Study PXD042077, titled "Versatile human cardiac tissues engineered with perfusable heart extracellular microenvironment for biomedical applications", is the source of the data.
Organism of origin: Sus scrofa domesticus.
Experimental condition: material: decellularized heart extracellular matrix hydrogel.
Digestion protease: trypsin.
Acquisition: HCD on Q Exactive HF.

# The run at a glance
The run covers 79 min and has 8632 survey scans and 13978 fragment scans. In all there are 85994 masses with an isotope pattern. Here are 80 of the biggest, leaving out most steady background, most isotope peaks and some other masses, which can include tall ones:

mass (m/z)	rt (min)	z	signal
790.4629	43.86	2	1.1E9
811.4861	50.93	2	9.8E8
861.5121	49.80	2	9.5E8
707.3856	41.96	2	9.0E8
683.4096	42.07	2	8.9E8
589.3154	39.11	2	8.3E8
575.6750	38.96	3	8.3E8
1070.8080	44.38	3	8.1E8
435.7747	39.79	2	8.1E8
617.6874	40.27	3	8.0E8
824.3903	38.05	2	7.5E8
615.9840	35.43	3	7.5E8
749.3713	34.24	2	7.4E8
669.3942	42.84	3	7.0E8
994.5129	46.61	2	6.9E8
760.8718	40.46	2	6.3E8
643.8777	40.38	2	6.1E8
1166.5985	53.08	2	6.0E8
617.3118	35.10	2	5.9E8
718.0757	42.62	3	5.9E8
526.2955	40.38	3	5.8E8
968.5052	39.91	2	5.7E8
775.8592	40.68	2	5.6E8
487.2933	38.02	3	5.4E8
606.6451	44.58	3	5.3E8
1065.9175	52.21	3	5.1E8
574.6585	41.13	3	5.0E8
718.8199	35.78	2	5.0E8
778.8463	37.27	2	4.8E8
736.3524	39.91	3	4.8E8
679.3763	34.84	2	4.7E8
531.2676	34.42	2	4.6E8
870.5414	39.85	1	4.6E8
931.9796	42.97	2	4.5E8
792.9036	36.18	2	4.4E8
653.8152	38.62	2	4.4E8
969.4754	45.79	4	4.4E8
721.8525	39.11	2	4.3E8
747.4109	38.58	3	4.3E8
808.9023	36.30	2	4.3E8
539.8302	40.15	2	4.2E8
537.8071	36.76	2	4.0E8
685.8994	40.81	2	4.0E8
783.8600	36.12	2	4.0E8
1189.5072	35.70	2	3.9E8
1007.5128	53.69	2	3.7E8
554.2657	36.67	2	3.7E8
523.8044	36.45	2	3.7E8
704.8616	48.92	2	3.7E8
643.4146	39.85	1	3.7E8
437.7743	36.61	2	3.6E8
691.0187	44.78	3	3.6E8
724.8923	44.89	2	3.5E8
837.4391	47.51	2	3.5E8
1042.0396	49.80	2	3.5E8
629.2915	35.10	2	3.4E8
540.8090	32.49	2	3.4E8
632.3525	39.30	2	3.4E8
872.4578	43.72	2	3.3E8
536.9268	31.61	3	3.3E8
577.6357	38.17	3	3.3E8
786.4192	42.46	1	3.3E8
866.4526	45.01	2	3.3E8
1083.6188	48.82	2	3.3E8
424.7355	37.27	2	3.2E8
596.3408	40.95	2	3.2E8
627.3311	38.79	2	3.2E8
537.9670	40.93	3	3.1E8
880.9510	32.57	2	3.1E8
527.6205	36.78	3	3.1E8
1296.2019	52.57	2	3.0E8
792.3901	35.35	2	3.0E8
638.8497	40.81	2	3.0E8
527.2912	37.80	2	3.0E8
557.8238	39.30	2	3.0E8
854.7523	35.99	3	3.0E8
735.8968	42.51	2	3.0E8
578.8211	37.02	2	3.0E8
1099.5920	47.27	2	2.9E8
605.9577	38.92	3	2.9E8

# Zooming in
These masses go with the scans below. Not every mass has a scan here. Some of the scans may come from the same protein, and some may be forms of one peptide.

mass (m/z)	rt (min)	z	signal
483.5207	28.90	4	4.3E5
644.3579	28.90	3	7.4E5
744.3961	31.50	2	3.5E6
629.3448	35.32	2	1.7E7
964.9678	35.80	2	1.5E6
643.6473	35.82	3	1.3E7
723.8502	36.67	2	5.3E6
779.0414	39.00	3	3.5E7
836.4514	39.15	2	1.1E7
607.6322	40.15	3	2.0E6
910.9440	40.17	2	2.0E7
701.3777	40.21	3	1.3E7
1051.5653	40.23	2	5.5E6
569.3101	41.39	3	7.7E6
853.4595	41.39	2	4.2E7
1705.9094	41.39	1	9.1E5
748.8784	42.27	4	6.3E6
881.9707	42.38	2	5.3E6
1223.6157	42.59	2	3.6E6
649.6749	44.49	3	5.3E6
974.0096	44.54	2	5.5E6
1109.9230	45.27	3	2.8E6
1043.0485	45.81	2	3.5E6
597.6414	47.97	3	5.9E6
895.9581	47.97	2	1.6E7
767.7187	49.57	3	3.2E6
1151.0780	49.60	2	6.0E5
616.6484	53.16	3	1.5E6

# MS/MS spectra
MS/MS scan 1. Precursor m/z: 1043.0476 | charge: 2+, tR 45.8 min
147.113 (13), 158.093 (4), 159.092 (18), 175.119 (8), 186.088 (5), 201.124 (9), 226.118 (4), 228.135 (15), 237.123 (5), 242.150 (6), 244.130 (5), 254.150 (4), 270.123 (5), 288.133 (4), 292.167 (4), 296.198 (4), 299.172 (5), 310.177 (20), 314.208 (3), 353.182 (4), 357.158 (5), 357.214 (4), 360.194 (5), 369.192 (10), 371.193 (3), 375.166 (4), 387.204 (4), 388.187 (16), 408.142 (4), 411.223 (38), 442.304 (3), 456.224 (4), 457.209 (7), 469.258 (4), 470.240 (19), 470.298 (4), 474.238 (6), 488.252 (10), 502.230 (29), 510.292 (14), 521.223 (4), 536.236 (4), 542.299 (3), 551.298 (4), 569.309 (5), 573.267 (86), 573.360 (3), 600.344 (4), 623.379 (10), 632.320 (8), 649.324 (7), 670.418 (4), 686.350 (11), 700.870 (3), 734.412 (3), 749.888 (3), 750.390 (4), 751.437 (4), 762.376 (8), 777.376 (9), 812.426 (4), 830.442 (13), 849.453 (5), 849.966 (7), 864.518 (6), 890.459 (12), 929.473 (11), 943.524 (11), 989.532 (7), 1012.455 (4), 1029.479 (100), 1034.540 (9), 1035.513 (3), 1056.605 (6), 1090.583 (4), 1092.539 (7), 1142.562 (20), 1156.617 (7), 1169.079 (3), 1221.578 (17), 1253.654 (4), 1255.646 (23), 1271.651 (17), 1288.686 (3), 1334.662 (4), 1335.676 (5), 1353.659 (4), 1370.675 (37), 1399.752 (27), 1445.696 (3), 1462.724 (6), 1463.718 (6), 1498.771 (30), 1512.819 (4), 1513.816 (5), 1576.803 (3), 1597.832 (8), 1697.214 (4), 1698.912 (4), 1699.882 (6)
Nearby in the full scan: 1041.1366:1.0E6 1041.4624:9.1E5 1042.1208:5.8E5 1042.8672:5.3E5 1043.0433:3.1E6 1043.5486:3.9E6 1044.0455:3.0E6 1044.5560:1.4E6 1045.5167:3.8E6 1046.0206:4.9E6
Best match: (pyro)-QYINAIKDYELQLVTYK, 99%
Explained peaks: 147.113 is y1+; 310.177 is y2+; 411.223 is y3+; 510.292 is y4+; 623.379 is y5+; 751.437 is y6+; 864.518 is y7+; 1156.617 is y9+; 1271.651 is y10+; 1399.752 is y11+; 1512.819 is y12+; 849.453 is y14++; 388.187 is b3+; 502.230 is b4+; 573.267 is b5+; 686.350 is b6+; 929.473 is b8+; 1092.539 is b9+; 1221.578 is b10+; 1334.662 is b11+; 1462.724 is b12+; 292.167 is y2-H2O+; 734.412 is y6-NH3+; 1253.654 is y10-H2O+; 1445.696 is b12-NH3+; 360.194 is a3+; 474.238 is a4+; 1034.540 is precursor-NH3++; 296.198 is internal LVT-H2O; 299.172 is internal INA; 314.208 is internal LVT; 353.182 is internal ELQ-H2O; 357.214 is internal IKD; 371.193 is internal ELQ; 408.142 is internal DYE; 521.223 is internal DYEL; 536.236 is internal KDYE; 1335.676 is b11+ isotope; 1463.718 is b12+ isotope; 1513.816 is y12+ isotope

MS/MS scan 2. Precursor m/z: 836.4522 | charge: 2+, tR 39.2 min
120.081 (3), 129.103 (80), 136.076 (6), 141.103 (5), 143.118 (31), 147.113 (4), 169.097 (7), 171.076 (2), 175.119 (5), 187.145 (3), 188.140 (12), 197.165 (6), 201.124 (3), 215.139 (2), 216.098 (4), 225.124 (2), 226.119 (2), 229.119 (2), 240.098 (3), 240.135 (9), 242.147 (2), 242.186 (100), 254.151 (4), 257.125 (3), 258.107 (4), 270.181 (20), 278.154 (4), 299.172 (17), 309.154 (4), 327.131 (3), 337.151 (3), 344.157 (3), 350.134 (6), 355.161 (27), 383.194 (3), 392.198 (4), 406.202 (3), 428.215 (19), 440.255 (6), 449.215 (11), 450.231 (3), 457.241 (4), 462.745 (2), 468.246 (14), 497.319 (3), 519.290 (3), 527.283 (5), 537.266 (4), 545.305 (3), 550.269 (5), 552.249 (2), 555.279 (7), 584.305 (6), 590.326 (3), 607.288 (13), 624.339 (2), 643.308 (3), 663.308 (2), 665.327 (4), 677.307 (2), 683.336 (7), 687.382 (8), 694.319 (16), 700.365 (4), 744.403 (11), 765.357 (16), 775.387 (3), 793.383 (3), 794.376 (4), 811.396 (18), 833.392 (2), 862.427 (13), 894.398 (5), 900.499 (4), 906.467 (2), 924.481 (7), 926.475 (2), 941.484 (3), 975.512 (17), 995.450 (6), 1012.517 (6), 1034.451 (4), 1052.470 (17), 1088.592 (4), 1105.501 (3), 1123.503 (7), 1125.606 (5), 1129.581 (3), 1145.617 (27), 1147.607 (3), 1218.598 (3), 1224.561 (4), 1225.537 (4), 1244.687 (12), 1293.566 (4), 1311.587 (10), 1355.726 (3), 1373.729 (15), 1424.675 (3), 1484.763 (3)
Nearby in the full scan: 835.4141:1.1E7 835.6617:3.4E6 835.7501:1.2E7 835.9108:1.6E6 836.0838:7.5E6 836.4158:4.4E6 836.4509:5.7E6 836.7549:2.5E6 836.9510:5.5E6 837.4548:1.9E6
Best match: (cam)-LQEVGILSTEELQR, 75%; or none of these, 25%
Explained peaks: 175.119 is y1+; 545.305 is y4+; 862.427 is y7+; 975.512 is y8+; 1088.592 is y9+; 1145.617 is y10+; 1244.687 is y11+; 1373.729 is y12+; 299.172 is b2+; 428.215 is b3+; 527.283 is b4+; 584.305 is b5+; 1355.726 is y12-H2O+; 1484.763 is y13-NH3+; 143.118 is a1+; 270.181 is internal VGI

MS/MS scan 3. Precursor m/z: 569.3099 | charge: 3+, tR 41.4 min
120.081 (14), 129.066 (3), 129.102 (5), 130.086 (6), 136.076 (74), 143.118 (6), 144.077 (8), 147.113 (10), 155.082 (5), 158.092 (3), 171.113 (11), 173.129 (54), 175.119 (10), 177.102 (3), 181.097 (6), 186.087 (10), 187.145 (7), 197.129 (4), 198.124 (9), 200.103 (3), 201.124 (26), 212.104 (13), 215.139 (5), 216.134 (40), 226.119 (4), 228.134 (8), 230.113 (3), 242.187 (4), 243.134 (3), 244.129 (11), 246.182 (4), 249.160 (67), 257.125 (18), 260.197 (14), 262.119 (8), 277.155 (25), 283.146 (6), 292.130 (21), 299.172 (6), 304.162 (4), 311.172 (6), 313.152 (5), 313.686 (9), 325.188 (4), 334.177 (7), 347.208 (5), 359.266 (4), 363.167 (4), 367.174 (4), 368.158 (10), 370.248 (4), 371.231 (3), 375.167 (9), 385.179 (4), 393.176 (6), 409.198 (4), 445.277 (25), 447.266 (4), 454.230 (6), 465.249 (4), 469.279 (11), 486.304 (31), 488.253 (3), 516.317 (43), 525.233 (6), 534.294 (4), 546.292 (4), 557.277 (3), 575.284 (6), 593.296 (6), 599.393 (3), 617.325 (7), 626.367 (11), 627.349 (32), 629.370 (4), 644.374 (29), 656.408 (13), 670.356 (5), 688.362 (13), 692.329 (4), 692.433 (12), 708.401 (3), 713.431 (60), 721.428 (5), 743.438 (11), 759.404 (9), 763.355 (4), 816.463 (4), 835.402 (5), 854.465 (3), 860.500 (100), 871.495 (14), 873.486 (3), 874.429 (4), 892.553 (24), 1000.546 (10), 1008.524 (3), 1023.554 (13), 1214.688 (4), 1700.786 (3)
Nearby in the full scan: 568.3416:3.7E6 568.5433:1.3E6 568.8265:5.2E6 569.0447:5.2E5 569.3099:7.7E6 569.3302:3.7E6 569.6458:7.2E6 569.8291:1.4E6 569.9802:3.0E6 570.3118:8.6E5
Best match: SIYQTLEGAVQAGQLK, 99%
Explained peaks: 147.113 is y1+; 260.197 is y2+; 445.277 is y4+; 516.317 is y5+; 644.374 is y6+; 743.438 is y7+; 871.495 is y9+; 1000.546 is y10+; 1214.688 is y12+; 201.124 is b2+; 593.296 is b5+; 129.102 is y1-H2O+; 130.086 is y1-NH3+; 242.187 is y2-H2O+; 370.248 is y3-H2O+; 371.231 is y3-NH3+; 627.349 is y6-NH3+; 854.465 is y9-NH3+; 575.284 is b5-H2O+; 688.362 is b6-H2O+; 874.429 is b8-H2O+; 173.129 is a2+; 228.134 is internal GAV; 257.125 is internal QAG; 299.172 is internal AVQ; 375.167 is internal YQT-H2O; 393.176 is internal YQT; 136.076 is imm Y

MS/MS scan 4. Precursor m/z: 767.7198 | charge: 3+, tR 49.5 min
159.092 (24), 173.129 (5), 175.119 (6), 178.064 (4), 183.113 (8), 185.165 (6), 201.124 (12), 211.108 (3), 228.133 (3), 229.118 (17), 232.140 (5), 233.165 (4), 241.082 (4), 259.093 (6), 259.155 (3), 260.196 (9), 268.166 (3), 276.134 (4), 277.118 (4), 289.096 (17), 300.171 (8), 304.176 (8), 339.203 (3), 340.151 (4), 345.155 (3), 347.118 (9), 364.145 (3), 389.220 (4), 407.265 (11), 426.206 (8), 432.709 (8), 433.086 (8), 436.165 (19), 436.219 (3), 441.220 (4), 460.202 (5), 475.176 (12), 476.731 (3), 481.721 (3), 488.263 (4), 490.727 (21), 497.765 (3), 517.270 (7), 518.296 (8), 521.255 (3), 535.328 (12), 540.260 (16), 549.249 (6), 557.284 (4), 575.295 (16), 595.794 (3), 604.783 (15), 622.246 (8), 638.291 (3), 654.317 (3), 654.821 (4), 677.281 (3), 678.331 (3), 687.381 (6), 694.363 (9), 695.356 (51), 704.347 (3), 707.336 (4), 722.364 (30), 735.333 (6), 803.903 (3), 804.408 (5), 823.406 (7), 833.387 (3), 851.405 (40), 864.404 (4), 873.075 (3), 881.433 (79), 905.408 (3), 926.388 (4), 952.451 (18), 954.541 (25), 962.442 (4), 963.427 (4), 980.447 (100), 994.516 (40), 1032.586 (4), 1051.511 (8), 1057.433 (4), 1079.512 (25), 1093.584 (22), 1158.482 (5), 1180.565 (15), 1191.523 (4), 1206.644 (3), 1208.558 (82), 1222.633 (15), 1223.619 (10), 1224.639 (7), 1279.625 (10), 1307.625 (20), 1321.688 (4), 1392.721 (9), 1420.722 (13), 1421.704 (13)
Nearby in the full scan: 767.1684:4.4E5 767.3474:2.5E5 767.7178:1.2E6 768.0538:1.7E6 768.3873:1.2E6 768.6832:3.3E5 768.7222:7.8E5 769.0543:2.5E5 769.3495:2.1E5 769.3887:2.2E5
Best match: RFPSSFEEVEVLWC(cam)QFLK, 99%
Explained peaks: 260.196 is y2+; 407.265 is y3+; 535.328 is y4+; 268.166 is y4++; 695.356 is y5+; 881.433 is y6+; 441.220 is y6++; 994.516 is y7+; 497.765 is y7++; 1093.584 is y8+; 1222.633 is y9+; 1321.688 is y10+; 304.176 is b2+; 488.263 is b4+; 575.295 is b5+; 722.364 is b6+; 851.405 is b7+; 426.206 is b7++; 980.447 is b8+; 490.727 is b8++; 1079.512 is b9+; 540.260 is b9++; 1208.558 is b10+; 604.783 is b10++; 1307.625 is b11+; 654.317 is b11++; 1420.722 is b12+; 803.903 is b13++; 518.296 is y4-NH3+; 678.331 is y5-NH3+; 864.404 is y6-NH3+; 432.709 is y6-NH3++; 557.284 is b5-H2O+; 704.347 is b6-H2O+; 833.387 is b7-H2O+; 962.442 is b8-H2O+; 963.427 is b8-NH3+; 481.721 is b8-H2O++; 1191.523 is b10-NH3+; 694.363 is a6+; 823.406 is a7+; 952.451 is a8+; 1180.565 is a10+; 1279.625 is a11+; 1392.721 is a12+; 201.124 is internal EV-CO; 211.108 is internal EV-H2O; 229.118 is internal EV; 241.082 is internal EE-H2O; 259.093 is internal EE; 276.134 is internal QF; 277.118 is internal FE; 289.096 is internal C(cam)Q; 300.171 is internal LW; 347.118 is internal WC(cam); 389.220 is internal QFL; 436.165 is internal C(cam)QF; 460.202 is internal LWC(cam); 475.176 is internal WC(cam)Q; 549.249 is internal C(cam)QFL; 622.246 is internal WC(cam)QF; 677.281 is internal PSSFEE; 159.092 is imm W; 654.821 is b11++ isotope; 804.408 is b13++ isotope

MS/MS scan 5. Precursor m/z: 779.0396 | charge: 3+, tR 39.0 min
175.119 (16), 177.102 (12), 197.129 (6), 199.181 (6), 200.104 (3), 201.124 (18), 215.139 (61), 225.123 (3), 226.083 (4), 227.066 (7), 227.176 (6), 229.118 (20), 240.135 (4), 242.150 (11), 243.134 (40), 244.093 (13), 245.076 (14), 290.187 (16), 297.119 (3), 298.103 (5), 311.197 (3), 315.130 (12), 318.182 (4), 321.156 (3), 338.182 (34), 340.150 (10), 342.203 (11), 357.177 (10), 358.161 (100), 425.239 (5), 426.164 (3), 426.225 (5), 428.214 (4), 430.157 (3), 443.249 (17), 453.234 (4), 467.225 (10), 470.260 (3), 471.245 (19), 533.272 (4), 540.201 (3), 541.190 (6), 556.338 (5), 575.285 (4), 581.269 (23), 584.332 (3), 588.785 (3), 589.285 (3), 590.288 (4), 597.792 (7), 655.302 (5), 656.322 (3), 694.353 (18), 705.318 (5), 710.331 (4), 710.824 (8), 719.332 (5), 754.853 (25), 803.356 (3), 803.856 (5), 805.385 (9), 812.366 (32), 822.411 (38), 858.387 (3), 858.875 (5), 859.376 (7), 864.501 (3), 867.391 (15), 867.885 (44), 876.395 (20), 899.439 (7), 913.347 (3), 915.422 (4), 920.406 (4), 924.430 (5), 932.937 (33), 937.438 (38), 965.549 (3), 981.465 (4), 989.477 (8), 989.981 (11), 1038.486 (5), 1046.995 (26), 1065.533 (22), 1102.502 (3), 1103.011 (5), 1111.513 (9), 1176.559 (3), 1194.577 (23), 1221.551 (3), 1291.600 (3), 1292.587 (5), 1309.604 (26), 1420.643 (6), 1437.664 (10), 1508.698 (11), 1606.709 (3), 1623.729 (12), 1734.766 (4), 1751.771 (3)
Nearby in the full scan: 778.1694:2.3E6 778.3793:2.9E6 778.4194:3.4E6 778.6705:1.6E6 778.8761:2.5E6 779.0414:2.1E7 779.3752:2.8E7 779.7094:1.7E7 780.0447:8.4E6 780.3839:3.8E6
Best match: LEDLLQDAQDEKDQLNEYR, 99%
Explained peaks: 175.119 is y1+; 338.182 is y2+; 467.225 is y3+; 581.269 is y4+; 694.353 is y5+; 822.411 is y6+; 937.438 is y7+; 1065.533 is y8+; 533.272 is y8++; 1194.577 is y9+; 597.792 is y9++; 1309.604 is y10+; 655.302 is y10++; 1437.664 is y11+; 719.332 is y11++; 1508.698 is y12+; 754.853 is y12++; 1623.729 is y13+; 812.366 is y13++; 1751.771 is y14+; 876.395 is y14++; 932.937 is y15++; 989.477 is y16++; 1046.995 is y17++; 1111.513 is y18++; 243.134 is b2+; 358.161 is b3+; 471.245 is b4+; 584.332 is b5+; 321.156 is y2-NH3+; 805.385 is y6-NH3+; 920.406 is y7-NH3+; 1176.559 is y9-H2O+; 588.785 is y9-H2O++; 1291.600 is y10-H2O+; 1292.587 is y10-NH3+; 1420.643 is y11-NH3+; 710.331 is y11-H2O++; 710.824 is y11-NH3++; 1606.709 is y13-NH3+; 803.356 is y13-H2O++; 803.856 is y13-NH3++; 1734.766 is y14-NH3+; 867.391 is y14-H2O++; 867.885 is y14-NH3++; 924.430 is y15-NH3++; 1038.486 is y17-NH3++; 1102.502 is y18-H2O++; 1103.011 is y18-NH3++; 225.123 is b2-H2O+; 340.150 is b3-H2O+; 453.234 is b4-H2O+; 215.139 is a2+; 443.249 is a4+; 556.338 is a5+; 199.181 is internal LL-CO; 200.104 is internal AQ; 201.124 is internal DL-CO; 227.066 is internal ED-H2O; 227.176 is internal LL; 229.118 is internal DL; 242.150 is internal LQ; 244.093 is internal QD; 245.076 is internal ED; 315.130 is internal QDA; 342.203 is internal DLL; 357.177 is internal LQD; 428.214 is internal LQDA; 430.157 is internal DAQD; 470.260 is internal DLLQ; 589.285 is y9-H2O++ isotope; 989.981 is y16++ isotope

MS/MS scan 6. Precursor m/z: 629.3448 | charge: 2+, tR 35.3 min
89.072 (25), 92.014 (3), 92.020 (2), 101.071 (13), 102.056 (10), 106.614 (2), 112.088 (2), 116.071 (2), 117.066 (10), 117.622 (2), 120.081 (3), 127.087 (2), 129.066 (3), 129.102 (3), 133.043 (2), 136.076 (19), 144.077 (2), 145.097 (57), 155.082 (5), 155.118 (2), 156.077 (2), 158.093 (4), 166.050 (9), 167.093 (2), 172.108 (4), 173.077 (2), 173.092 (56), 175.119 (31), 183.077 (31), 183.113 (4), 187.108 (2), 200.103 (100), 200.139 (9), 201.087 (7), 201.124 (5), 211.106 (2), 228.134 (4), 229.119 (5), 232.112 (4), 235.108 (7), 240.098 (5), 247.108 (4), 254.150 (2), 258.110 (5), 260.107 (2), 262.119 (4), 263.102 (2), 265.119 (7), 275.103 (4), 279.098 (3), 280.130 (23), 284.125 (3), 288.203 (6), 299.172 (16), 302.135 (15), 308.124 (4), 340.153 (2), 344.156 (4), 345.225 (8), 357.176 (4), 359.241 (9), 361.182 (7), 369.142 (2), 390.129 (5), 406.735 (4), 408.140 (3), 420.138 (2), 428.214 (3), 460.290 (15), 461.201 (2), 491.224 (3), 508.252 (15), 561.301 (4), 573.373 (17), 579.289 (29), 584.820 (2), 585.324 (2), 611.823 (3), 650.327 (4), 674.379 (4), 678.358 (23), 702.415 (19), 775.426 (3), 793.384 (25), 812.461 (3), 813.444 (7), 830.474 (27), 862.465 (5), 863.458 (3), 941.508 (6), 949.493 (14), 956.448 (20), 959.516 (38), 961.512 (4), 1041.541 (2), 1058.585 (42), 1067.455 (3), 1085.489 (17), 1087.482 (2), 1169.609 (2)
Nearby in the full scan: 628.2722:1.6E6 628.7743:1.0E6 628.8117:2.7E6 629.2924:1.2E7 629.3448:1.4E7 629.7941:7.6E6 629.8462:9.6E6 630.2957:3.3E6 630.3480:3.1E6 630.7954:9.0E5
Best match: AQVEQELTALR, 99%
Explained peaks: 175.119 is y1+; 288.203 is y2+; 359.241 is y3+; 460.290 is y4+; 573.373 is y5+; 702.415 is y6+; 830.474 is y7+; 959.516 is y8+; 1058.585 is y9+; 200.103 is b2+; 299.172 is b3+; 428.214 is b4+; 158.093 is y1-NH3+; 812.461 is y7-H2O+; 813.444 is y7-NH3+; 406.735 is y7-H2O++; 941.508 is y8-H2O+; 1169.609 is y10-NH3+; 584.820 is y10-H2O++; 183.077 is b2-NH3+; 172.108 is a2+; 357.176 is internal QVE; 101.071 is imm Q; 102.056 is imm E; 112.088 is imm R-NH3; 585.324 is y10-H2O++ isotope
Likely also present: TAEYDVAFGER, 2+, precursor 629.29. Ions: 173.092 is b2+; 302.135 is b3+; 361.182 is y3+; 508.252 is y4+; 579.289 is y5+; 678.358 is y6+; 793.384 is y7+; 956.448 is y8+; 1085.489 is y9+

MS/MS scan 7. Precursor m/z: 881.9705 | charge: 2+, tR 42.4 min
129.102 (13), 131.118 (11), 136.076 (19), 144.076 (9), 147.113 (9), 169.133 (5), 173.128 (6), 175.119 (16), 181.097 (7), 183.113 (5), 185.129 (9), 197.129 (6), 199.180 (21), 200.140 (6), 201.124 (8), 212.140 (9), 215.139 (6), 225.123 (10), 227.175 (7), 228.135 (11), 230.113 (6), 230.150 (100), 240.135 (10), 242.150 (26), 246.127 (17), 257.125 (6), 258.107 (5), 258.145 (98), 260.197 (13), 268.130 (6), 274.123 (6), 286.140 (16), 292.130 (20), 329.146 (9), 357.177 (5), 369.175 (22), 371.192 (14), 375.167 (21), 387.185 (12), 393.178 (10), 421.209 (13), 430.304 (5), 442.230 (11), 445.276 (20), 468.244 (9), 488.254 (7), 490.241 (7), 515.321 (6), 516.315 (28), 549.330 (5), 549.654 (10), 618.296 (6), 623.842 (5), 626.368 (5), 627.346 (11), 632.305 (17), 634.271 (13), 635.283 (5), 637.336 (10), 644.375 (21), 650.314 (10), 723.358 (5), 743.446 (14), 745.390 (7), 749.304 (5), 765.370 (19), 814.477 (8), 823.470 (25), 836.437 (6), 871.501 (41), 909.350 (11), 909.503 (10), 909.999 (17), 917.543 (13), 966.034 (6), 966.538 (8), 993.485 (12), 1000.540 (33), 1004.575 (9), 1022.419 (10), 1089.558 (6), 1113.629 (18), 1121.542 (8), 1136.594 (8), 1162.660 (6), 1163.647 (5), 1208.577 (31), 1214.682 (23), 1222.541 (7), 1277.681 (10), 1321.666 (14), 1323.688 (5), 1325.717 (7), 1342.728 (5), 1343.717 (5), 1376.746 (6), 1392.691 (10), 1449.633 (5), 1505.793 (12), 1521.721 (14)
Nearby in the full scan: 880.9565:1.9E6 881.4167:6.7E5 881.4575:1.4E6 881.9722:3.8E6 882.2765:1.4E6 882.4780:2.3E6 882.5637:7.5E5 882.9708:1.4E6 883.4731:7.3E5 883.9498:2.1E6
Against scan 3, this peptide measures about 57.02 Da heavier. The peaks in common include scan 3's y2+, y4+, y5+, y6+, y7+, y9+, y10+ and y12+. Moved by the same mass: scan 3's b2+ to 258.145, b5+ to 650.314.
Best match: (cam)-SIYQTLEGAVQAGQLK, 65%; or none of these, 35%
Explained peaks: 147.113 is y1+; 260.197 is y2+; 445.276 is y4+; 516.315 is y5+; 644.375 is y6+; 743.446 is y7+; 814.477 is y8+; 871.501 is y9+; 1000.540 is y10+; 1113.629 is y11+; 1214.682 is y12+; 1342.728 is y13+; 1505.793 is y14+; 258.145 is b2+; 421.209 is b3+; 650.314 is b5+; 129.102 is y1-H2O+; 627.346 is y6-NH3+; 1325.717 is y13-NH3+; 240.135 is b2-H2O+; 632.305 is b5-H2O+; 745.390 is b6-H2O+; 230.150 is a2+; 197.129 is internal TL-H2O; 200.140 is internal VQ-CO; 215.139 is internal TL; 228.135 is internal VQ; 230.113 is internal QT; 242.150 is internal QL; 257.125 is internal QAG; 258.107 is internal EGA; 292.130 is internal YQ; 357.177 is internal EGAV; 371.192 is internal LEGA; 375.167 is internal YQT-H2O; 393.178 is internal YQT; 136.076 is imm Y

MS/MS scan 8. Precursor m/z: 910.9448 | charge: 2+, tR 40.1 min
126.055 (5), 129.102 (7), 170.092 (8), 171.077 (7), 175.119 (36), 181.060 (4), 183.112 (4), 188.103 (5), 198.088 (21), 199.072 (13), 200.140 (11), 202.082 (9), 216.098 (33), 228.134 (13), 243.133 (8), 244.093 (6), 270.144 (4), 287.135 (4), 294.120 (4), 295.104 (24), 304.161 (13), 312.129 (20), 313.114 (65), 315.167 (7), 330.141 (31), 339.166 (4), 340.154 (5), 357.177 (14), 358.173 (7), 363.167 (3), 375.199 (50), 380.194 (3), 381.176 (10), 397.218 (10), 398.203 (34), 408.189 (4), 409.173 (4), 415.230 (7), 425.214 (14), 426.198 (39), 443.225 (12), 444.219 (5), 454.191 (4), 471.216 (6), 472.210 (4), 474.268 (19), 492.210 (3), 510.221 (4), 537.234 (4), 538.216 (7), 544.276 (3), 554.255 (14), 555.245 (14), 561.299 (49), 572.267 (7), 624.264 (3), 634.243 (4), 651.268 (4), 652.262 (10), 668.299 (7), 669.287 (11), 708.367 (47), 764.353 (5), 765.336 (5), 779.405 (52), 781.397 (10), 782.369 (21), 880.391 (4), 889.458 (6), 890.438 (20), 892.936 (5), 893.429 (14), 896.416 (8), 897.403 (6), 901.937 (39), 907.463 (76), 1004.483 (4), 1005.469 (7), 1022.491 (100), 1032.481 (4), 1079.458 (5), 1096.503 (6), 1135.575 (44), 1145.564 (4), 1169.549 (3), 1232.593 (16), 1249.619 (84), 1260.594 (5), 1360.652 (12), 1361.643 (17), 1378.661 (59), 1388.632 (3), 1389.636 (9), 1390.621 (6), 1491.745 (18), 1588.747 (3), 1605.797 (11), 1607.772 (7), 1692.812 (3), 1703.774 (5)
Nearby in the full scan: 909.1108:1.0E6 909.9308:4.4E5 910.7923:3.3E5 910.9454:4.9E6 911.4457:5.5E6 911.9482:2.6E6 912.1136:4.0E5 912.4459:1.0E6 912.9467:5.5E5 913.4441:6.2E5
Best match: QSNLENLDQAFSVAER, 99%
Explained peaks: 175.119 is y1+; 304.161 is y2+; 375.199 is y3+; 474.268 is y4+; 561.299 is y5+; 708.367 is y6+; 779.405 is y7+; 907.463 is y8+; 1022.491 is y9+; 1135.575 is y10+; 1249.619 is y11+; 1378.661 is y12+; 1491.745 is y13+; 1605.797 is y14+; 1692.812 is y15+; 216.098 is b2+; 330.141 is b3+; 443.225 is b4+; 572.267 is b5+; 1260.594 is b11+; 287.135 is y2-NH3+; 358.173 is y3-NH3+; 544.276 is y5-NH3+; 889.458 is y8-H2O+; 890.438 is y8-NH3+; 1004.483 is y9-H2O+; 1005.469 is y9-NH3+; 1232.593 is y11-NH3+; 1360.652 is y12-H2O+; 1361.643 is y12-NH3+; 1588.747 is y14-NH3+; 198.088 is b2-H2O+; 199.072 is b2-NH3+; 312.129 is b3-H2O+; 313.114 is b3-NH3+; 425.214 is b4-H2O+; 426.198 is b4-NH3+; 554.255 is b5-H2O+; 555.245 is b5-NH3+; 668.299 is b6-H2O+; 669.287 is b6-NH3+; 782.369 is b7-NH3+; 896.416 is b8-H2O+; 897.403 is b8-NH3+; 188.103 is a2+; 415.230 is a4+; 901.937 is precursor-H2O++; 200.140 is internal NL-CO; 202.082 is internal SN; 228.134 is internal NL; 243.133 is internal LE; 244.093 is internal EN; 315.167 is internal SNL; 339.166 is internal NLE-H2O; 357.177 is internal NLE; 471.216 is internal NLEN

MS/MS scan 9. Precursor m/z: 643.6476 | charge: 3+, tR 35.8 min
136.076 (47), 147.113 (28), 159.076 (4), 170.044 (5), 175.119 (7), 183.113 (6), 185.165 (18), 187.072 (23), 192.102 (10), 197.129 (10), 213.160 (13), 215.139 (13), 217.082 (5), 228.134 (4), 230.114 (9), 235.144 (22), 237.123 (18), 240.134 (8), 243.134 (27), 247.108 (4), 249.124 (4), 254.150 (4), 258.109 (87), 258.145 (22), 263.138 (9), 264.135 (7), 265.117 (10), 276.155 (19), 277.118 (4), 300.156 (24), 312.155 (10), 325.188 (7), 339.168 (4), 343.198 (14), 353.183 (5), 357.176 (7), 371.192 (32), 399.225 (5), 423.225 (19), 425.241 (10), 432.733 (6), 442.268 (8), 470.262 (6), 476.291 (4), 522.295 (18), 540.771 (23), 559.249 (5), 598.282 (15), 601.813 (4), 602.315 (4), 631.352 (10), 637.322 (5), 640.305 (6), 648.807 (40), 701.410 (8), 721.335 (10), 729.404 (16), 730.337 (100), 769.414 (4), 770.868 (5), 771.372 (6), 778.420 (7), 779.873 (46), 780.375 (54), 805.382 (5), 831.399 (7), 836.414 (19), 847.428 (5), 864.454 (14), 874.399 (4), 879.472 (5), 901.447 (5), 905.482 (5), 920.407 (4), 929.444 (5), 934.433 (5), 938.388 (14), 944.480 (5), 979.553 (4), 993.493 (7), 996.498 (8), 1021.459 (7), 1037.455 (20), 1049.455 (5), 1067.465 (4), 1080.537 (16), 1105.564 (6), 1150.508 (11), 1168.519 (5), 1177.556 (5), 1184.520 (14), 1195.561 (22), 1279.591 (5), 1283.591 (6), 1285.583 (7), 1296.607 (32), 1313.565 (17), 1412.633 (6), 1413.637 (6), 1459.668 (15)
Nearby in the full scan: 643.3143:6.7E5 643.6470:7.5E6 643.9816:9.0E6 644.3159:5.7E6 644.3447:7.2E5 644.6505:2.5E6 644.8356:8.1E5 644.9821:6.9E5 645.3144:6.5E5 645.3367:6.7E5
Best match: AGELVYTDSEARDVFEK, 99%
Explained peaks: 147.113 is y1+; 276.155 is y2+; 423.225 is y3+; 522.295 is y4+; 637.322 is y5+; 864.454 is y7+; 432.733 is y7++; 993.493 is y8+; 1080.537 is y9+; 540.771 is y9++; 1195.561 is y10+; 598.282 is y10++; 1296.607 is y11+; 648.807 is y11++; 1459.668 is y12+; 730.337 is y12++; 779.873 is y13++; 836.414 is y14++; 929.444 is y16++; 258.109 is b3+; 371.192 is b4+; 470.262 is b5+; 258.145 is y2-H2O+; 847.428 is y7-NH3+; 1177.556 is y10-H2O+; 1279.591 is y11-NH3+; 721.335 is y12-H2O++; 770.868 is y13-H2O++; 353.183 is b4-H2O+; 831.399 is b8-H2O+; 230.114 is a3+; 343.198 is a4+; 442.268 is a5+; 159.076 is internal GE-CO; 185.165 is internal LV-CO; 187.072 is internal GE; 213.160 is internal LV; 215.139 is internal EL-CO; 217.082 is internal TD; 235.144 is internal VY-CO; 237.123 is internal YT-CO; 243.134 is internal EL; 247.108 is internal YT-H2O; 249.124 is internal FE-CO; 263.138 is internal VY; 265.117 is internal YT; 277.118 is internal FE; 300.156 is internal GEL; 399.225 is internal GELV; 136.076 is imm Y; 771.372 is y13-H2O++ isotope; 780.375 is y13++ isotope
Likely also present: GAYRPLAPPETFGLQSAR, 3+, precursor 644.34. Ions: 175.119 is y1+; 631.352 is y6+; 729.404 is b7+; 778.420 is y7+; 879.472 is y8+; 1105.564 is y10+

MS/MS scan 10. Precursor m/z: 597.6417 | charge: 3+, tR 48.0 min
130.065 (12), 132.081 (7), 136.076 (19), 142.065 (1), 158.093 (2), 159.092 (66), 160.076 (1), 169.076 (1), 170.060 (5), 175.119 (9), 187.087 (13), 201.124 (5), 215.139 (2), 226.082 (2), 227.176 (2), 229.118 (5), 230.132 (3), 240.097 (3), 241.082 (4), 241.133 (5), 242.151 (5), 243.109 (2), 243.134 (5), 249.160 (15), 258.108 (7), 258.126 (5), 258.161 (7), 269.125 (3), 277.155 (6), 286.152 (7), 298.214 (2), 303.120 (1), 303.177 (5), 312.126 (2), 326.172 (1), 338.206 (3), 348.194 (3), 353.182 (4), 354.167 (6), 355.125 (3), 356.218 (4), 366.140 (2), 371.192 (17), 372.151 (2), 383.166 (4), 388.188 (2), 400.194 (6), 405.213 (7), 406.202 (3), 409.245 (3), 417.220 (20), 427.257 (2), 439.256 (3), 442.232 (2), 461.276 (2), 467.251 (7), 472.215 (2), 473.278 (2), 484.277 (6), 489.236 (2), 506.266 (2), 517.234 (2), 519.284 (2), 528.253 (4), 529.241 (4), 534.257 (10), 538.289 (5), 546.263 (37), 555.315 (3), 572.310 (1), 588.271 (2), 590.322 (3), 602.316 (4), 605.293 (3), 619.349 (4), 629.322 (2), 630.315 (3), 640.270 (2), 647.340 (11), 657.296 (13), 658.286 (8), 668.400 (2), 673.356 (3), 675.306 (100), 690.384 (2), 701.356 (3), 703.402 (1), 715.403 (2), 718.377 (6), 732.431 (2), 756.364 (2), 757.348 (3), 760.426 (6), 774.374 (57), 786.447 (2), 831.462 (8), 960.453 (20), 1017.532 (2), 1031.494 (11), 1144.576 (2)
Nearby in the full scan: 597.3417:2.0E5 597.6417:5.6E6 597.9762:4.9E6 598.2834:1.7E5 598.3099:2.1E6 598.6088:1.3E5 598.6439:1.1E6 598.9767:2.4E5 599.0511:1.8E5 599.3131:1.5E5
Best match: YLQELLAWVEENQR, 99%
Explained peaks: 175.119 is y1+; 303.177 is y2+; 417.220 is y3+; 546.263 is y4+; 675.306 is y5+; 774.374 is y6+; 960.453 is y7+; 1031.494 is y8+; 1144.576 is y9+; 277.155 is b2+; 405.213 is b3+; 534.257 is b4+; 647.340 is b5+; 760.426 is b6+; 831.462 is b7+; 1017.532 is b8+; 158.093 is y1-NH3+; 286.152 is y2-NH3+; 400.194 is y3-NH3+; 528.253 is y4-H2O+; 529.241 is y4-NH3+; 657.296 is y5-H2O+; 756.364 is y6-H2O+; 757.348 is y6-NH3+; 472.215 is y7-NH3++; 388.188 is b3-NH3+; 517.234 is b4-NH3+; 630.315 is b5-NH3+; 249.160 is a2+; 619.349 is a5+; 732.431 is a6+; 201.124 is internal VE-CO; 215.139 is internal EL-CO; 227.176 is internal LL; 229.118 is internal VE; 240.097 is internal QE-H2O; 242.151 is internal LQ; 243.109 is internal NQ; 243.134 is internal EL; 258.108 is internal QE; 298.214 is internal LLA; 338.206 is internal ELL-H2O; 353.182 is internal LQE-H2O; 356.218 is internal ELL; 371.192 is internal LQE; 372.151 is internal ENQ; 427.257 is internal ELLA; 484.277 is internal LQEL; 136.076 is imm Y; 159.092 is imm W

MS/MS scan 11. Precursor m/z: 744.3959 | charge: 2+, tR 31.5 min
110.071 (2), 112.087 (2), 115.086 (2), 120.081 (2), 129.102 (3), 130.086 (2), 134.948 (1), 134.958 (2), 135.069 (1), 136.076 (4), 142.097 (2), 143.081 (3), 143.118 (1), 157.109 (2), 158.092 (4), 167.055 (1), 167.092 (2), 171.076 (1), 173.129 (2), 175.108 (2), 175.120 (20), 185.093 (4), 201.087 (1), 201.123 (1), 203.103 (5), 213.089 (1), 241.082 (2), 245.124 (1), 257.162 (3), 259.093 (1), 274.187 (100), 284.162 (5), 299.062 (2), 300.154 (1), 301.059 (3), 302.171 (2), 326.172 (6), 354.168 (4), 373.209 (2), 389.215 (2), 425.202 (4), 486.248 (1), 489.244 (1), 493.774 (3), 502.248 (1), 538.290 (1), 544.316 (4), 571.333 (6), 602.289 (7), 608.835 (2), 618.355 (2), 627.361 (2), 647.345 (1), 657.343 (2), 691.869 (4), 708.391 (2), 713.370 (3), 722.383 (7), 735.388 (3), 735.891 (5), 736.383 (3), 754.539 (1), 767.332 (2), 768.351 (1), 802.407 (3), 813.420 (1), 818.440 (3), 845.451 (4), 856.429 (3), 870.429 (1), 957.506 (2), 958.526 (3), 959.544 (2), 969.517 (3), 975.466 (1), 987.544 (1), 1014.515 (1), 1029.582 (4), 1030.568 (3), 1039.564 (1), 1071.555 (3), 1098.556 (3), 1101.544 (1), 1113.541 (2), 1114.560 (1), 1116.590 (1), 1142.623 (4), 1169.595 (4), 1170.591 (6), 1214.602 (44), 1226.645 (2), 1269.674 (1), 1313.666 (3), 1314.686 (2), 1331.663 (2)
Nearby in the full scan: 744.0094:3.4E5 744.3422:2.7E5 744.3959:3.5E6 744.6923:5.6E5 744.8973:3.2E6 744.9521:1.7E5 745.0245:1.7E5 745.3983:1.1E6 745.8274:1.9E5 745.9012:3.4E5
Best match: TTVAELAQREDVR, 99%
Explained peaks: 175.120 is y1+; 274.187 is y2+; 389.215 is y3+; 802.407 is y6+; 493.774 is y8++; 203.103 is b2+; 302.171 is b3+; 373.209 is b4+; 502.248 is b5+; 1214.602 is b11+; 1313.666 is b12+; 657.343 is b12++; 157.109 is y1-H2O+; 158.092 is y1-NH3+; 257.162 is y2-NH3+; 856.429 is y7-NH3+; 969.517 is y8-NH3+; 1098.556 is y9-NH3+; 1169.595 is y10-NH3+; 185.093 is b2-H2O+; 284.162 is b3-H2O+; 175.108 is a2+; 735.388 is precursor-H2O++; 735.891 is precursor-NH3++; 173.129 is internal TV-CO; 201.087 is internal AE; 201.123 is internal TV; 300.154 is internal VAE; 112.087 is imm R-NH3

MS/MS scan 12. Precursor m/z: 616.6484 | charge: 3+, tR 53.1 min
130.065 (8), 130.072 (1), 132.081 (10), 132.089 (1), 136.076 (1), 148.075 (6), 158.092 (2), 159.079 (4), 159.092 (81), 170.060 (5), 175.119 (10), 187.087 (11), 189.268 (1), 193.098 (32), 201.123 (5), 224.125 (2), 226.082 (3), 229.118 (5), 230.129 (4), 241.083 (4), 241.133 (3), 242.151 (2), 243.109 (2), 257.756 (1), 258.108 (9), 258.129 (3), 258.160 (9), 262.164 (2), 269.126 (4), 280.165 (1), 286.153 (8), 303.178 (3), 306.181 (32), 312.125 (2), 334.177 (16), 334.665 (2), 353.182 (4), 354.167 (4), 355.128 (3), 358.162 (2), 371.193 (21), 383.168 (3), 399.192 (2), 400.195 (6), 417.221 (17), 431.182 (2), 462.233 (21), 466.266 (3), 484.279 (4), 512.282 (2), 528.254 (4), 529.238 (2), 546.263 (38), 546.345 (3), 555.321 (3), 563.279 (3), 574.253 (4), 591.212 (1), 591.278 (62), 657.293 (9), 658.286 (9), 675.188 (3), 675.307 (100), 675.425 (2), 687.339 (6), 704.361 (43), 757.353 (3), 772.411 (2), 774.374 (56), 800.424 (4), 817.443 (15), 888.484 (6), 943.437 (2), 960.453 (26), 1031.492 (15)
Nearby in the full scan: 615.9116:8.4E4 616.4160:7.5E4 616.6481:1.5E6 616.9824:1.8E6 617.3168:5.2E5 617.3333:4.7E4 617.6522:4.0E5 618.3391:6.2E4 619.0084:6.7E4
Against scan 10, the neutral mass is about 57.02 Da heavier. The peaks in common include scan 10's y1+, y2+, y3+, y4+, y5+, y6+, y7+ and y8+. Shifted by that mass: scan 10's b2+ to 334.177, b3+ to 462.233, b4+ to 591.278, b5+ to 704.361, b6+ to 817.443.
Best match: (cam)-YLQELLAWVEENQR, 75%; or none of these, 25%
Explained peaks: 175.119 is y1+; 303.178 is y2+; 417.221 is y3+; 546.263 is y4+; 675.307 is y5+; 774.374 is y6+; 960.453 is y7+; 1031.492 is y8+; 334.177 is b2+; 462.233 is b3+; 591.278 is b4+; 704.361 is b5+; 817.443 is b6+; 888.484 is b7+; 158.092 is y1-NH3+; 286.153 is y2-NH3+; 400.195 is y3-NH3+; 528.254 is y4-H2O+; 529.238 is y4-NH3+; 657.293 is y5-H2O+; 658.286 is y5-NH3+; 757.353 is y6-NH3+; 574.253 is b4-NH3+; 687.339 is b5-NH3+; 800.424 is b6-NH3+; 193.098 is a1+; 306.181 is a2+; 563.279 is a4+; 201.123 is internal VE-CO; 229.118 is internal VE; 242.151 is internal LQ; 243.109 is internal NQ; 258.108 is internal QE; 353.182 is internal LQE-H2O; 358.162 is internal VEE; 371.193 is internal LQE; 484.279 is internal LQEL; 136.076 is imm Y; 159.092 is imm W

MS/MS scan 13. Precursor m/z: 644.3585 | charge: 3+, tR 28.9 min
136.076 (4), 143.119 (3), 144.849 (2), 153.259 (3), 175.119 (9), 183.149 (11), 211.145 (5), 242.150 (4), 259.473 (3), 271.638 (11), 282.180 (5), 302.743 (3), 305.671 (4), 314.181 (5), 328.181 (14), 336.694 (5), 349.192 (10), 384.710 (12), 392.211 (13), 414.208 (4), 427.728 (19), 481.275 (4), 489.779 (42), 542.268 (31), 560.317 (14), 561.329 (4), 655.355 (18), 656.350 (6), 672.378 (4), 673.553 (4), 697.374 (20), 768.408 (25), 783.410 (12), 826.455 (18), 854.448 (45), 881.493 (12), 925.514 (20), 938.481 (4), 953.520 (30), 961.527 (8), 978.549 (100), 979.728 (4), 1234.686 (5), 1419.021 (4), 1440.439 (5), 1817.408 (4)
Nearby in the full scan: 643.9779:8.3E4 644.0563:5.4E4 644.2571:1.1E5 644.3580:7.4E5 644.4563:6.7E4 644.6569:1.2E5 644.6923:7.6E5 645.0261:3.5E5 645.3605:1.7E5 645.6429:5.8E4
Best match: RQEQIQAVPLAHSQAVR, 99%
Explained peaks: 175.119 is y1+; 560.317 is y5+; 697.374 is y6+; 349.192 is y6++; 768.408 is y7+; 384.710 is y7++; 881.493 is y8+; 978.549 is y9+; 489.779 is y9++; 414.208 is b3+; 542.268 is b4+; 271.638 is b4++; 655.355 is b5+; 328.181 is b5++; 783.410 is b6+; 392.211 is b6++; 854.448 is b7+; 427.728 is b7++; 953.520 is b8+; 1234.686 is b11+; 961.527 is y9-NH3+; 826.455 is a7+; 183.149 is internal PL-CO; 211.145 is internal PL; 242.150 is internal QI; 282.180 is internal PLA

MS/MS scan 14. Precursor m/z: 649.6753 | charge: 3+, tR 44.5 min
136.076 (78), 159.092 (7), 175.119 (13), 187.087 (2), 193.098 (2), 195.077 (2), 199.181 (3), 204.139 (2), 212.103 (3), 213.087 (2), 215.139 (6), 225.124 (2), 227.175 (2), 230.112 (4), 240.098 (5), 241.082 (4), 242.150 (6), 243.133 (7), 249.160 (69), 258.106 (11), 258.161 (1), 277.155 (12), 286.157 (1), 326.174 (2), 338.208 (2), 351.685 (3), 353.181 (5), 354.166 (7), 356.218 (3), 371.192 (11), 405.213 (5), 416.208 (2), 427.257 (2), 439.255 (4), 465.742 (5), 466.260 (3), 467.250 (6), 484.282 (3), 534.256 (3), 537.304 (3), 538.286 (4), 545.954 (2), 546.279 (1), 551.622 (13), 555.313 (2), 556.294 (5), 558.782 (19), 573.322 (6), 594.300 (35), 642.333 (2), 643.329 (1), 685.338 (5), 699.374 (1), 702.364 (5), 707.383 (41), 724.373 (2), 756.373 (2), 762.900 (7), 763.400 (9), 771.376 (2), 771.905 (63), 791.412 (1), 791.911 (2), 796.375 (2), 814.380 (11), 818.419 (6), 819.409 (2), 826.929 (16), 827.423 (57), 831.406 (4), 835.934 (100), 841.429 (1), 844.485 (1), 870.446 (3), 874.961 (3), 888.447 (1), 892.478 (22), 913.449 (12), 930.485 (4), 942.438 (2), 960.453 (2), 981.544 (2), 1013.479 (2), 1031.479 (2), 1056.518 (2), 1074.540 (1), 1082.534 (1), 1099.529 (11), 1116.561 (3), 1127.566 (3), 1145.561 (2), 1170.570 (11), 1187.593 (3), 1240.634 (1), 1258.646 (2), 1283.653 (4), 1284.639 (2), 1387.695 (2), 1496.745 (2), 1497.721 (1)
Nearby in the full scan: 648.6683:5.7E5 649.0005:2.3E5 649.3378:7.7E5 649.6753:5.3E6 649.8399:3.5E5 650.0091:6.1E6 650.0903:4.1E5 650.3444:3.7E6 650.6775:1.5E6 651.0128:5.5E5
Relative to scan 10, the neutral mass is about 156.10 Da heavier. The peaks in common include scan 10's b2+, b3+, b4+ and y1+. Moved by the same mass: that scan's y3+ to 573.322 (y4+ here), y4+ to 702.364 (y5+ here), y5+ to 831.406 (y6+ here), y7+ to 1116.561 (y8+ here), y8+ to 1187.593 (y9+ here).
Best match: YLQELLAWVEENQRR, 99%
Explained peaks: 175.119 is y1+; 573.322 is y4+; 702.364 is y5+; 351.685 is y5++; 831.406 is y6+; 416.208 is y6++; 465.742 is y7++; 1116.561 is y8+; 558.782 is y8++; 1187.593 is y9+; 594.300 is y9++; 707.383 is y11++; 771.905 is y12++; 835.934 is y13++; 892.478 is y14++; 277.155 is b2+; 405.213 is b3+; 534.256 is b4+; 555.313 is y4-H2O+; 556.294 is y4-NH3+; 685.338 is y5-NH3+; 814.380 is y6-NH3+; 913.449 is y7-NH3+; 1099.529 is y8-NH3+; 1170.570 is y9-NH3+; 1283.653 is y10-NH3+; 642.333 is y10-NH3++; 762.900 is y12-H2O++; 763.400 is y12-NH3++; 826.929 is y13-H2O++; 827.423 is y13-NH3++; 249.160 is a2+; 199.181 is internal LL-CO; 215.139 is internal EL-CO; 225.124 is internal EL-H2O; 227.175 is internal LL; 242.150 is internal LQ; 243.133 is internal EL; 258.161 is internal WV-CO; 286.157 is internal WV; 338.208 is internal ELL-H2O; 353.181 is internal LQE-H2O; 356.218 is internal ELL; 371.192 is internal LQE; 427.257 is internal ELLA; 136.076 is imm Y; 159.092 is imm W

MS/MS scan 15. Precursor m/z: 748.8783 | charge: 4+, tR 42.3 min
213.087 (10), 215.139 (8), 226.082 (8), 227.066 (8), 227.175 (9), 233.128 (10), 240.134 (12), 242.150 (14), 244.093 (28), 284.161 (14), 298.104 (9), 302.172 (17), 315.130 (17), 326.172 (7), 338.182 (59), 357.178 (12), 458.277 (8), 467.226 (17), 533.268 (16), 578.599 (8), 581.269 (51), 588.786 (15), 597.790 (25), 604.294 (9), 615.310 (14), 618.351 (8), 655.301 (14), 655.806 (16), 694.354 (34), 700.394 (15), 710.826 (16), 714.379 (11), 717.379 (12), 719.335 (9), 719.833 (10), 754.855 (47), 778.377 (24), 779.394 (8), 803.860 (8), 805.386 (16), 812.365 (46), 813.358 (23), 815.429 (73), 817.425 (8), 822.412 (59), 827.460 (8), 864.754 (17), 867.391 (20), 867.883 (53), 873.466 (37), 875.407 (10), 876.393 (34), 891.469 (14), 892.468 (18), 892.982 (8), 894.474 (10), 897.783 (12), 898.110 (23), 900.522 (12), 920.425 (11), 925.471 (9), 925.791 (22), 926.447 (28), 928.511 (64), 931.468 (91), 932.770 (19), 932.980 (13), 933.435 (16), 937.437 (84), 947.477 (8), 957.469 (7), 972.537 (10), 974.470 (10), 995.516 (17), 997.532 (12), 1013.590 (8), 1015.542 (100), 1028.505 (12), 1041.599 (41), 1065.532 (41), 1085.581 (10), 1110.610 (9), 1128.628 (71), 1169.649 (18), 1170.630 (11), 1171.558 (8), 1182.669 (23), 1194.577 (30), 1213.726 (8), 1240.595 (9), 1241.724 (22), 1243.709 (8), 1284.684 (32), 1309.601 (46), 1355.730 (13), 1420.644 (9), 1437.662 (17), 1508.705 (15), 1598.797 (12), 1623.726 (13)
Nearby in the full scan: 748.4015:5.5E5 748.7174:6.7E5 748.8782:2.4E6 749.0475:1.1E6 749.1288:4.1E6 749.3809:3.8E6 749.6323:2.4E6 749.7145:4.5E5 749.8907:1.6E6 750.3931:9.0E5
Against scan 5, this peptide measures about 657.39 Da heavier. Shared peaks include that scan's y10++, y11+, y11++, y12+, y12++, y13+, y13++ and y14++. Moved by the same mass: that scan's b2+ to 900.522 (b8+ here), b3+ to 1015.542 (b9+ here), b4+ to 1128.628 (b10+ here), b5+ to 1241.724 (b11+ here).
Best match: SITVTRLEDLLQDAQDEKDQLNEYR, 99%
Explained peaks: 338.182 is y2+; 467.226 is y3+; 581.269 is y4+; 694.354 is y5+; 822.412 is y6+; 937.437 is y7+; 1065.532 is y8+; 533.268 is y8++; 1194.577 is y9+; 597.790 is y9++; 1309.601 is y10+; 655.301 is y10++; 1437.662 is y11+; 719.335 is y11++; 1508.705 is y12+; 754.855 is y12++; 1623.726 is y13+; 812.365 is y13++; 876.393 is y14++; 864.754 is y21+++; 897.783 is y22+++; 931.468 is y23+++; 302.172 is b3+; 900.522 is b8+; 1015.542 is b9+; 1128.628 is b10+; 1241.724 is b11+; 805.386 is y6-NH3+; 588.786 is y9-H2O++; 1420.644 is y11-NH3+; 710.826 is y11-NH3++; 803.860 is y13-NH3++; 867.391 is y14-H2O++; 867.883 is y14-NH3++; 284.161 is b3-H2O+; 997.532 is b9-H2O+; 1110.610 is b10-H2O+; 215.139 is internal IT; 227.175 is internal LL; 242.150 is internal LQ; 244.093 is internal QD; 315.130 is internal QDA; 357.178 is internal LQD; 655.806 is y10++ isotope; 719.833 is y11++ isotope; 898.110 is y22+++ isotope

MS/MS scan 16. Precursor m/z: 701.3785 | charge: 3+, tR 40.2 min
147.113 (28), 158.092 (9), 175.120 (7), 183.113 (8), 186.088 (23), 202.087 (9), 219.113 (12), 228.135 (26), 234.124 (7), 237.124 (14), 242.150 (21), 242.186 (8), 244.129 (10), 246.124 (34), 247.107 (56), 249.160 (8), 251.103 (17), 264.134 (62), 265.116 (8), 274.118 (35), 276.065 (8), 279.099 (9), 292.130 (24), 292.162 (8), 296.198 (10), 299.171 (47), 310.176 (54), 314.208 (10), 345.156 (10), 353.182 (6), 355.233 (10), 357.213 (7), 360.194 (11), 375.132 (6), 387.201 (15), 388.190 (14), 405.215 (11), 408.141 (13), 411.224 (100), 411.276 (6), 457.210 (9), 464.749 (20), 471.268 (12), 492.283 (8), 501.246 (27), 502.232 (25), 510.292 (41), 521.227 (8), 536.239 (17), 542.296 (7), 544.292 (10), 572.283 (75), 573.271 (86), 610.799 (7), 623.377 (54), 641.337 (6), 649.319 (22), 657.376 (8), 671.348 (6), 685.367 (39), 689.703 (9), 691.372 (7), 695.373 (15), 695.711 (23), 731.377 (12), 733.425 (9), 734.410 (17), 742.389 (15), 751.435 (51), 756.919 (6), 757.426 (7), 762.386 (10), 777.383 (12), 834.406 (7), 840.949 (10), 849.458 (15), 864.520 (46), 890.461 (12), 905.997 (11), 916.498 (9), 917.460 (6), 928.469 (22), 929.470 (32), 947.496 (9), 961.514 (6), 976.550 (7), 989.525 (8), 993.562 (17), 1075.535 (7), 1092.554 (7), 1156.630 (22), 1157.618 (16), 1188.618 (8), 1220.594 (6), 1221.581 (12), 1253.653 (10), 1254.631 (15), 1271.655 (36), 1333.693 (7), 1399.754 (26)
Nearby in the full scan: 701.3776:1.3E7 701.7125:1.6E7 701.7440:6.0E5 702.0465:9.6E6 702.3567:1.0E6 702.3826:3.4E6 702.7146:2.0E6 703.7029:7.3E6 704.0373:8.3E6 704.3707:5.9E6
Against scan 1, this peptide measures about 17.03 Da heavier. Recurring here: that scan's y4+, y5+, y6+, y7+, y9+, y10+, y11+ and y14++. Shifted by that mass: that scan's b3+ to 405.215.
Best match: QYINAIKDYELQLVTYK, 99%
Explained peaks: 147.113 is y1+; 310.176 is y2+; 411.224 is y3+; 510.292 is y4+; 623.377 is y5+; 751.435 is y6+; 864.520 is y7+; 993.562 is y8+; 1156.630 is y9+; 1271.655 is y10+; 1399.754 is y11+; 756.919 is y12++; 849.458 is y14++; 905.997 is y15++; 292.130 is b2+; 405.215 is b3+; 492.283 is y4-H2O+; 733.425 is y6-H2O+; 734.410 is y6-NH3+; 1253.653 is y10-H2O+; 1254.631 is y10-NH3+; 691.372 is y11-H2O++; 840.949 is y14-NH3++; 274.118 is b2-H2O+; 387.201 is b3-H2O+; 388.190 is b3-NH3+; 501.246 is b4-H2O+; 502.232 is b4-NH3+; 572.283 is b5-H2O+; 573.271 is b5-NH3+; 685.367 is b6-H2O+; 929.470 is b8-NH3+; 464.749 is b8-H2O++; 1220.594 is b10-H2O+; 1221.581 is b10-NH3+; 610.799 is b10-H2O++; 731.377 is b12-H2O++; 264.134 is a2+; 695.373 is precursor-H2O+++; 158.092 is internal NA-CO; 186.088 is internal NA; 228.135 is internal IN; 242.150 is internal LQ; 242.186 is internal IK; 244.129 is internal KD; 251.103 is internal DY-CO; 279.099 is internal DY; 296.198 is internal LVT-H2O; 299.171 is internal INA; 314.208 is internal LVT; 355.233 is internal LQL; 357.213 is internal IKD; 408.141 is internal DYE; 521.227 is internal DYEL; 536.239 is internal KDYE; 695.711 is precursor-H2O+++ isotope; 757.426 is y12++ isotope

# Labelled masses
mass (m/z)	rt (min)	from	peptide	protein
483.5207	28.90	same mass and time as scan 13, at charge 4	RQEQIQAVPLAHSQAVR	Plectin (A0A480MMV1)
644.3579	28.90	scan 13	RQEQIQAVPLAHSQAVR	Plectin (A0A480MMV1)
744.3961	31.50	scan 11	TTVAELAQREDVR	Plectin (A0A480MMV1)
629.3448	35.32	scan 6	AQVEQELTALR	Plectin (A0A480MMV1)
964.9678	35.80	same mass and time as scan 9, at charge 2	AGELVYTDSEARDVFEK	Plectin (A0A480MMV1)
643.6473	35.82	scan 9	AGELVYTDSEARDVFEK	Plectin (A0A480MMV1)
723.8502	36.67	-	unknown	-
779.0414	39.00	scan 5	LEDLLQDAQDEKDQLNEYR	Plectin (A0A480MMV1)
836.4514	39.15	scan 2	(cam)-LQEVGILSTEELQR (uncertain)	Plectin (A0A480MMV1), if the peptide is right
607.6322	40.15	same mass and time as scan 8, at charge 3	QSNLENLDQAFSVAER	Plectin (A0A480MMV1)
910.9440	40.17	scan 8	QSNLENLDQAFSVAER	Plectin (A0A480MMV1)
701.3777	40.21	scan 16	QYINAIKDYELQLVTYK	Plectin (A0A480MMV1)
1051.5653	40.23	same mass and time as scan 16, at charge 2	QYINAIKDYELQLVTYK	Plectin (A0A480MMV1)
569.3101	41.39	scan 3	SIYQTLEGAVQAGQLK	Plectin (A0A480MMV1)
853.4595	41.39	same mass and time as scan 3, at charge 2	SIYQTLEGAVQAGQLK	Plectin (A0A480MMV1)
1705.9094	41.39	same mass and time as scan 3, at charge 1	SIYQTLEGAVQAGQLK	Plectin (A0A480MMV1)
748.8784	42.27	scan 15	SITVTRLEDLLQDAQDEKDQLNEYR	Plectin (A0A480MMV1)
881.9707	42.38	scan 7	(cam)-SIYQTLEGAVQAGQLK (uncertain)	Plectin (A0A480MMV1), if the peptide is right
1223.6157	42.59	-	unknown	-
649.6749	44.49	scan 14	YLQELLAWVEENQRR	Plectin (A0A480MMV1)
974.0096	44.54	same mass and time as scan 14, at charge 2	YLQELLAWVEENQRR	Plectin (A0A480MMV1)
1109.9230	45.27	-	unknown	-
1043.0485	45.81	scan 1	(pyro)-QYINAIKDYELQLVTYK	Plectin (A0A480MMV1)
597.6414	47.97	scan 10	YLQELLAWVEENQR	Plectin (A0A480MMV1)
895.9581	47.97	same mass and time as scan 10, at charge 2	YLQELLAWVEENQR	Plectin (A0A480MMV1)
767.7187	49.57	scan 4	RFPSSFEEVEVLWC(cam)QFLK	Plectin (A0A480MMV1)
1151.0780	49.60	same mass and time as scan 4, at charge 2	RFPSSFEEVEVLWC(cam)QFLK	Plectin (A0A480MMV1)
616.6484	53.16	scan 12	(cam)-YLQELLAWVEENQR (uncertain)	Plectin (A0A480MMV1), if the peptide is right

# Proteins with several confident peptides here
- Scans 1, 3, 4, 5, 6, 8, 9, 10, 11, 13, 14, 15 and 16: 12 peptides of Plectin (A0A480MMV1). These scans cover residues 240-255, 333-350, 368-383, 535-549, 765-789, 1240-1256, 1285-1301, 2193-2203, 2688-2700 and 2902-2918 of its 4558 residues. Scans 2, 7 and 12 may belong here too.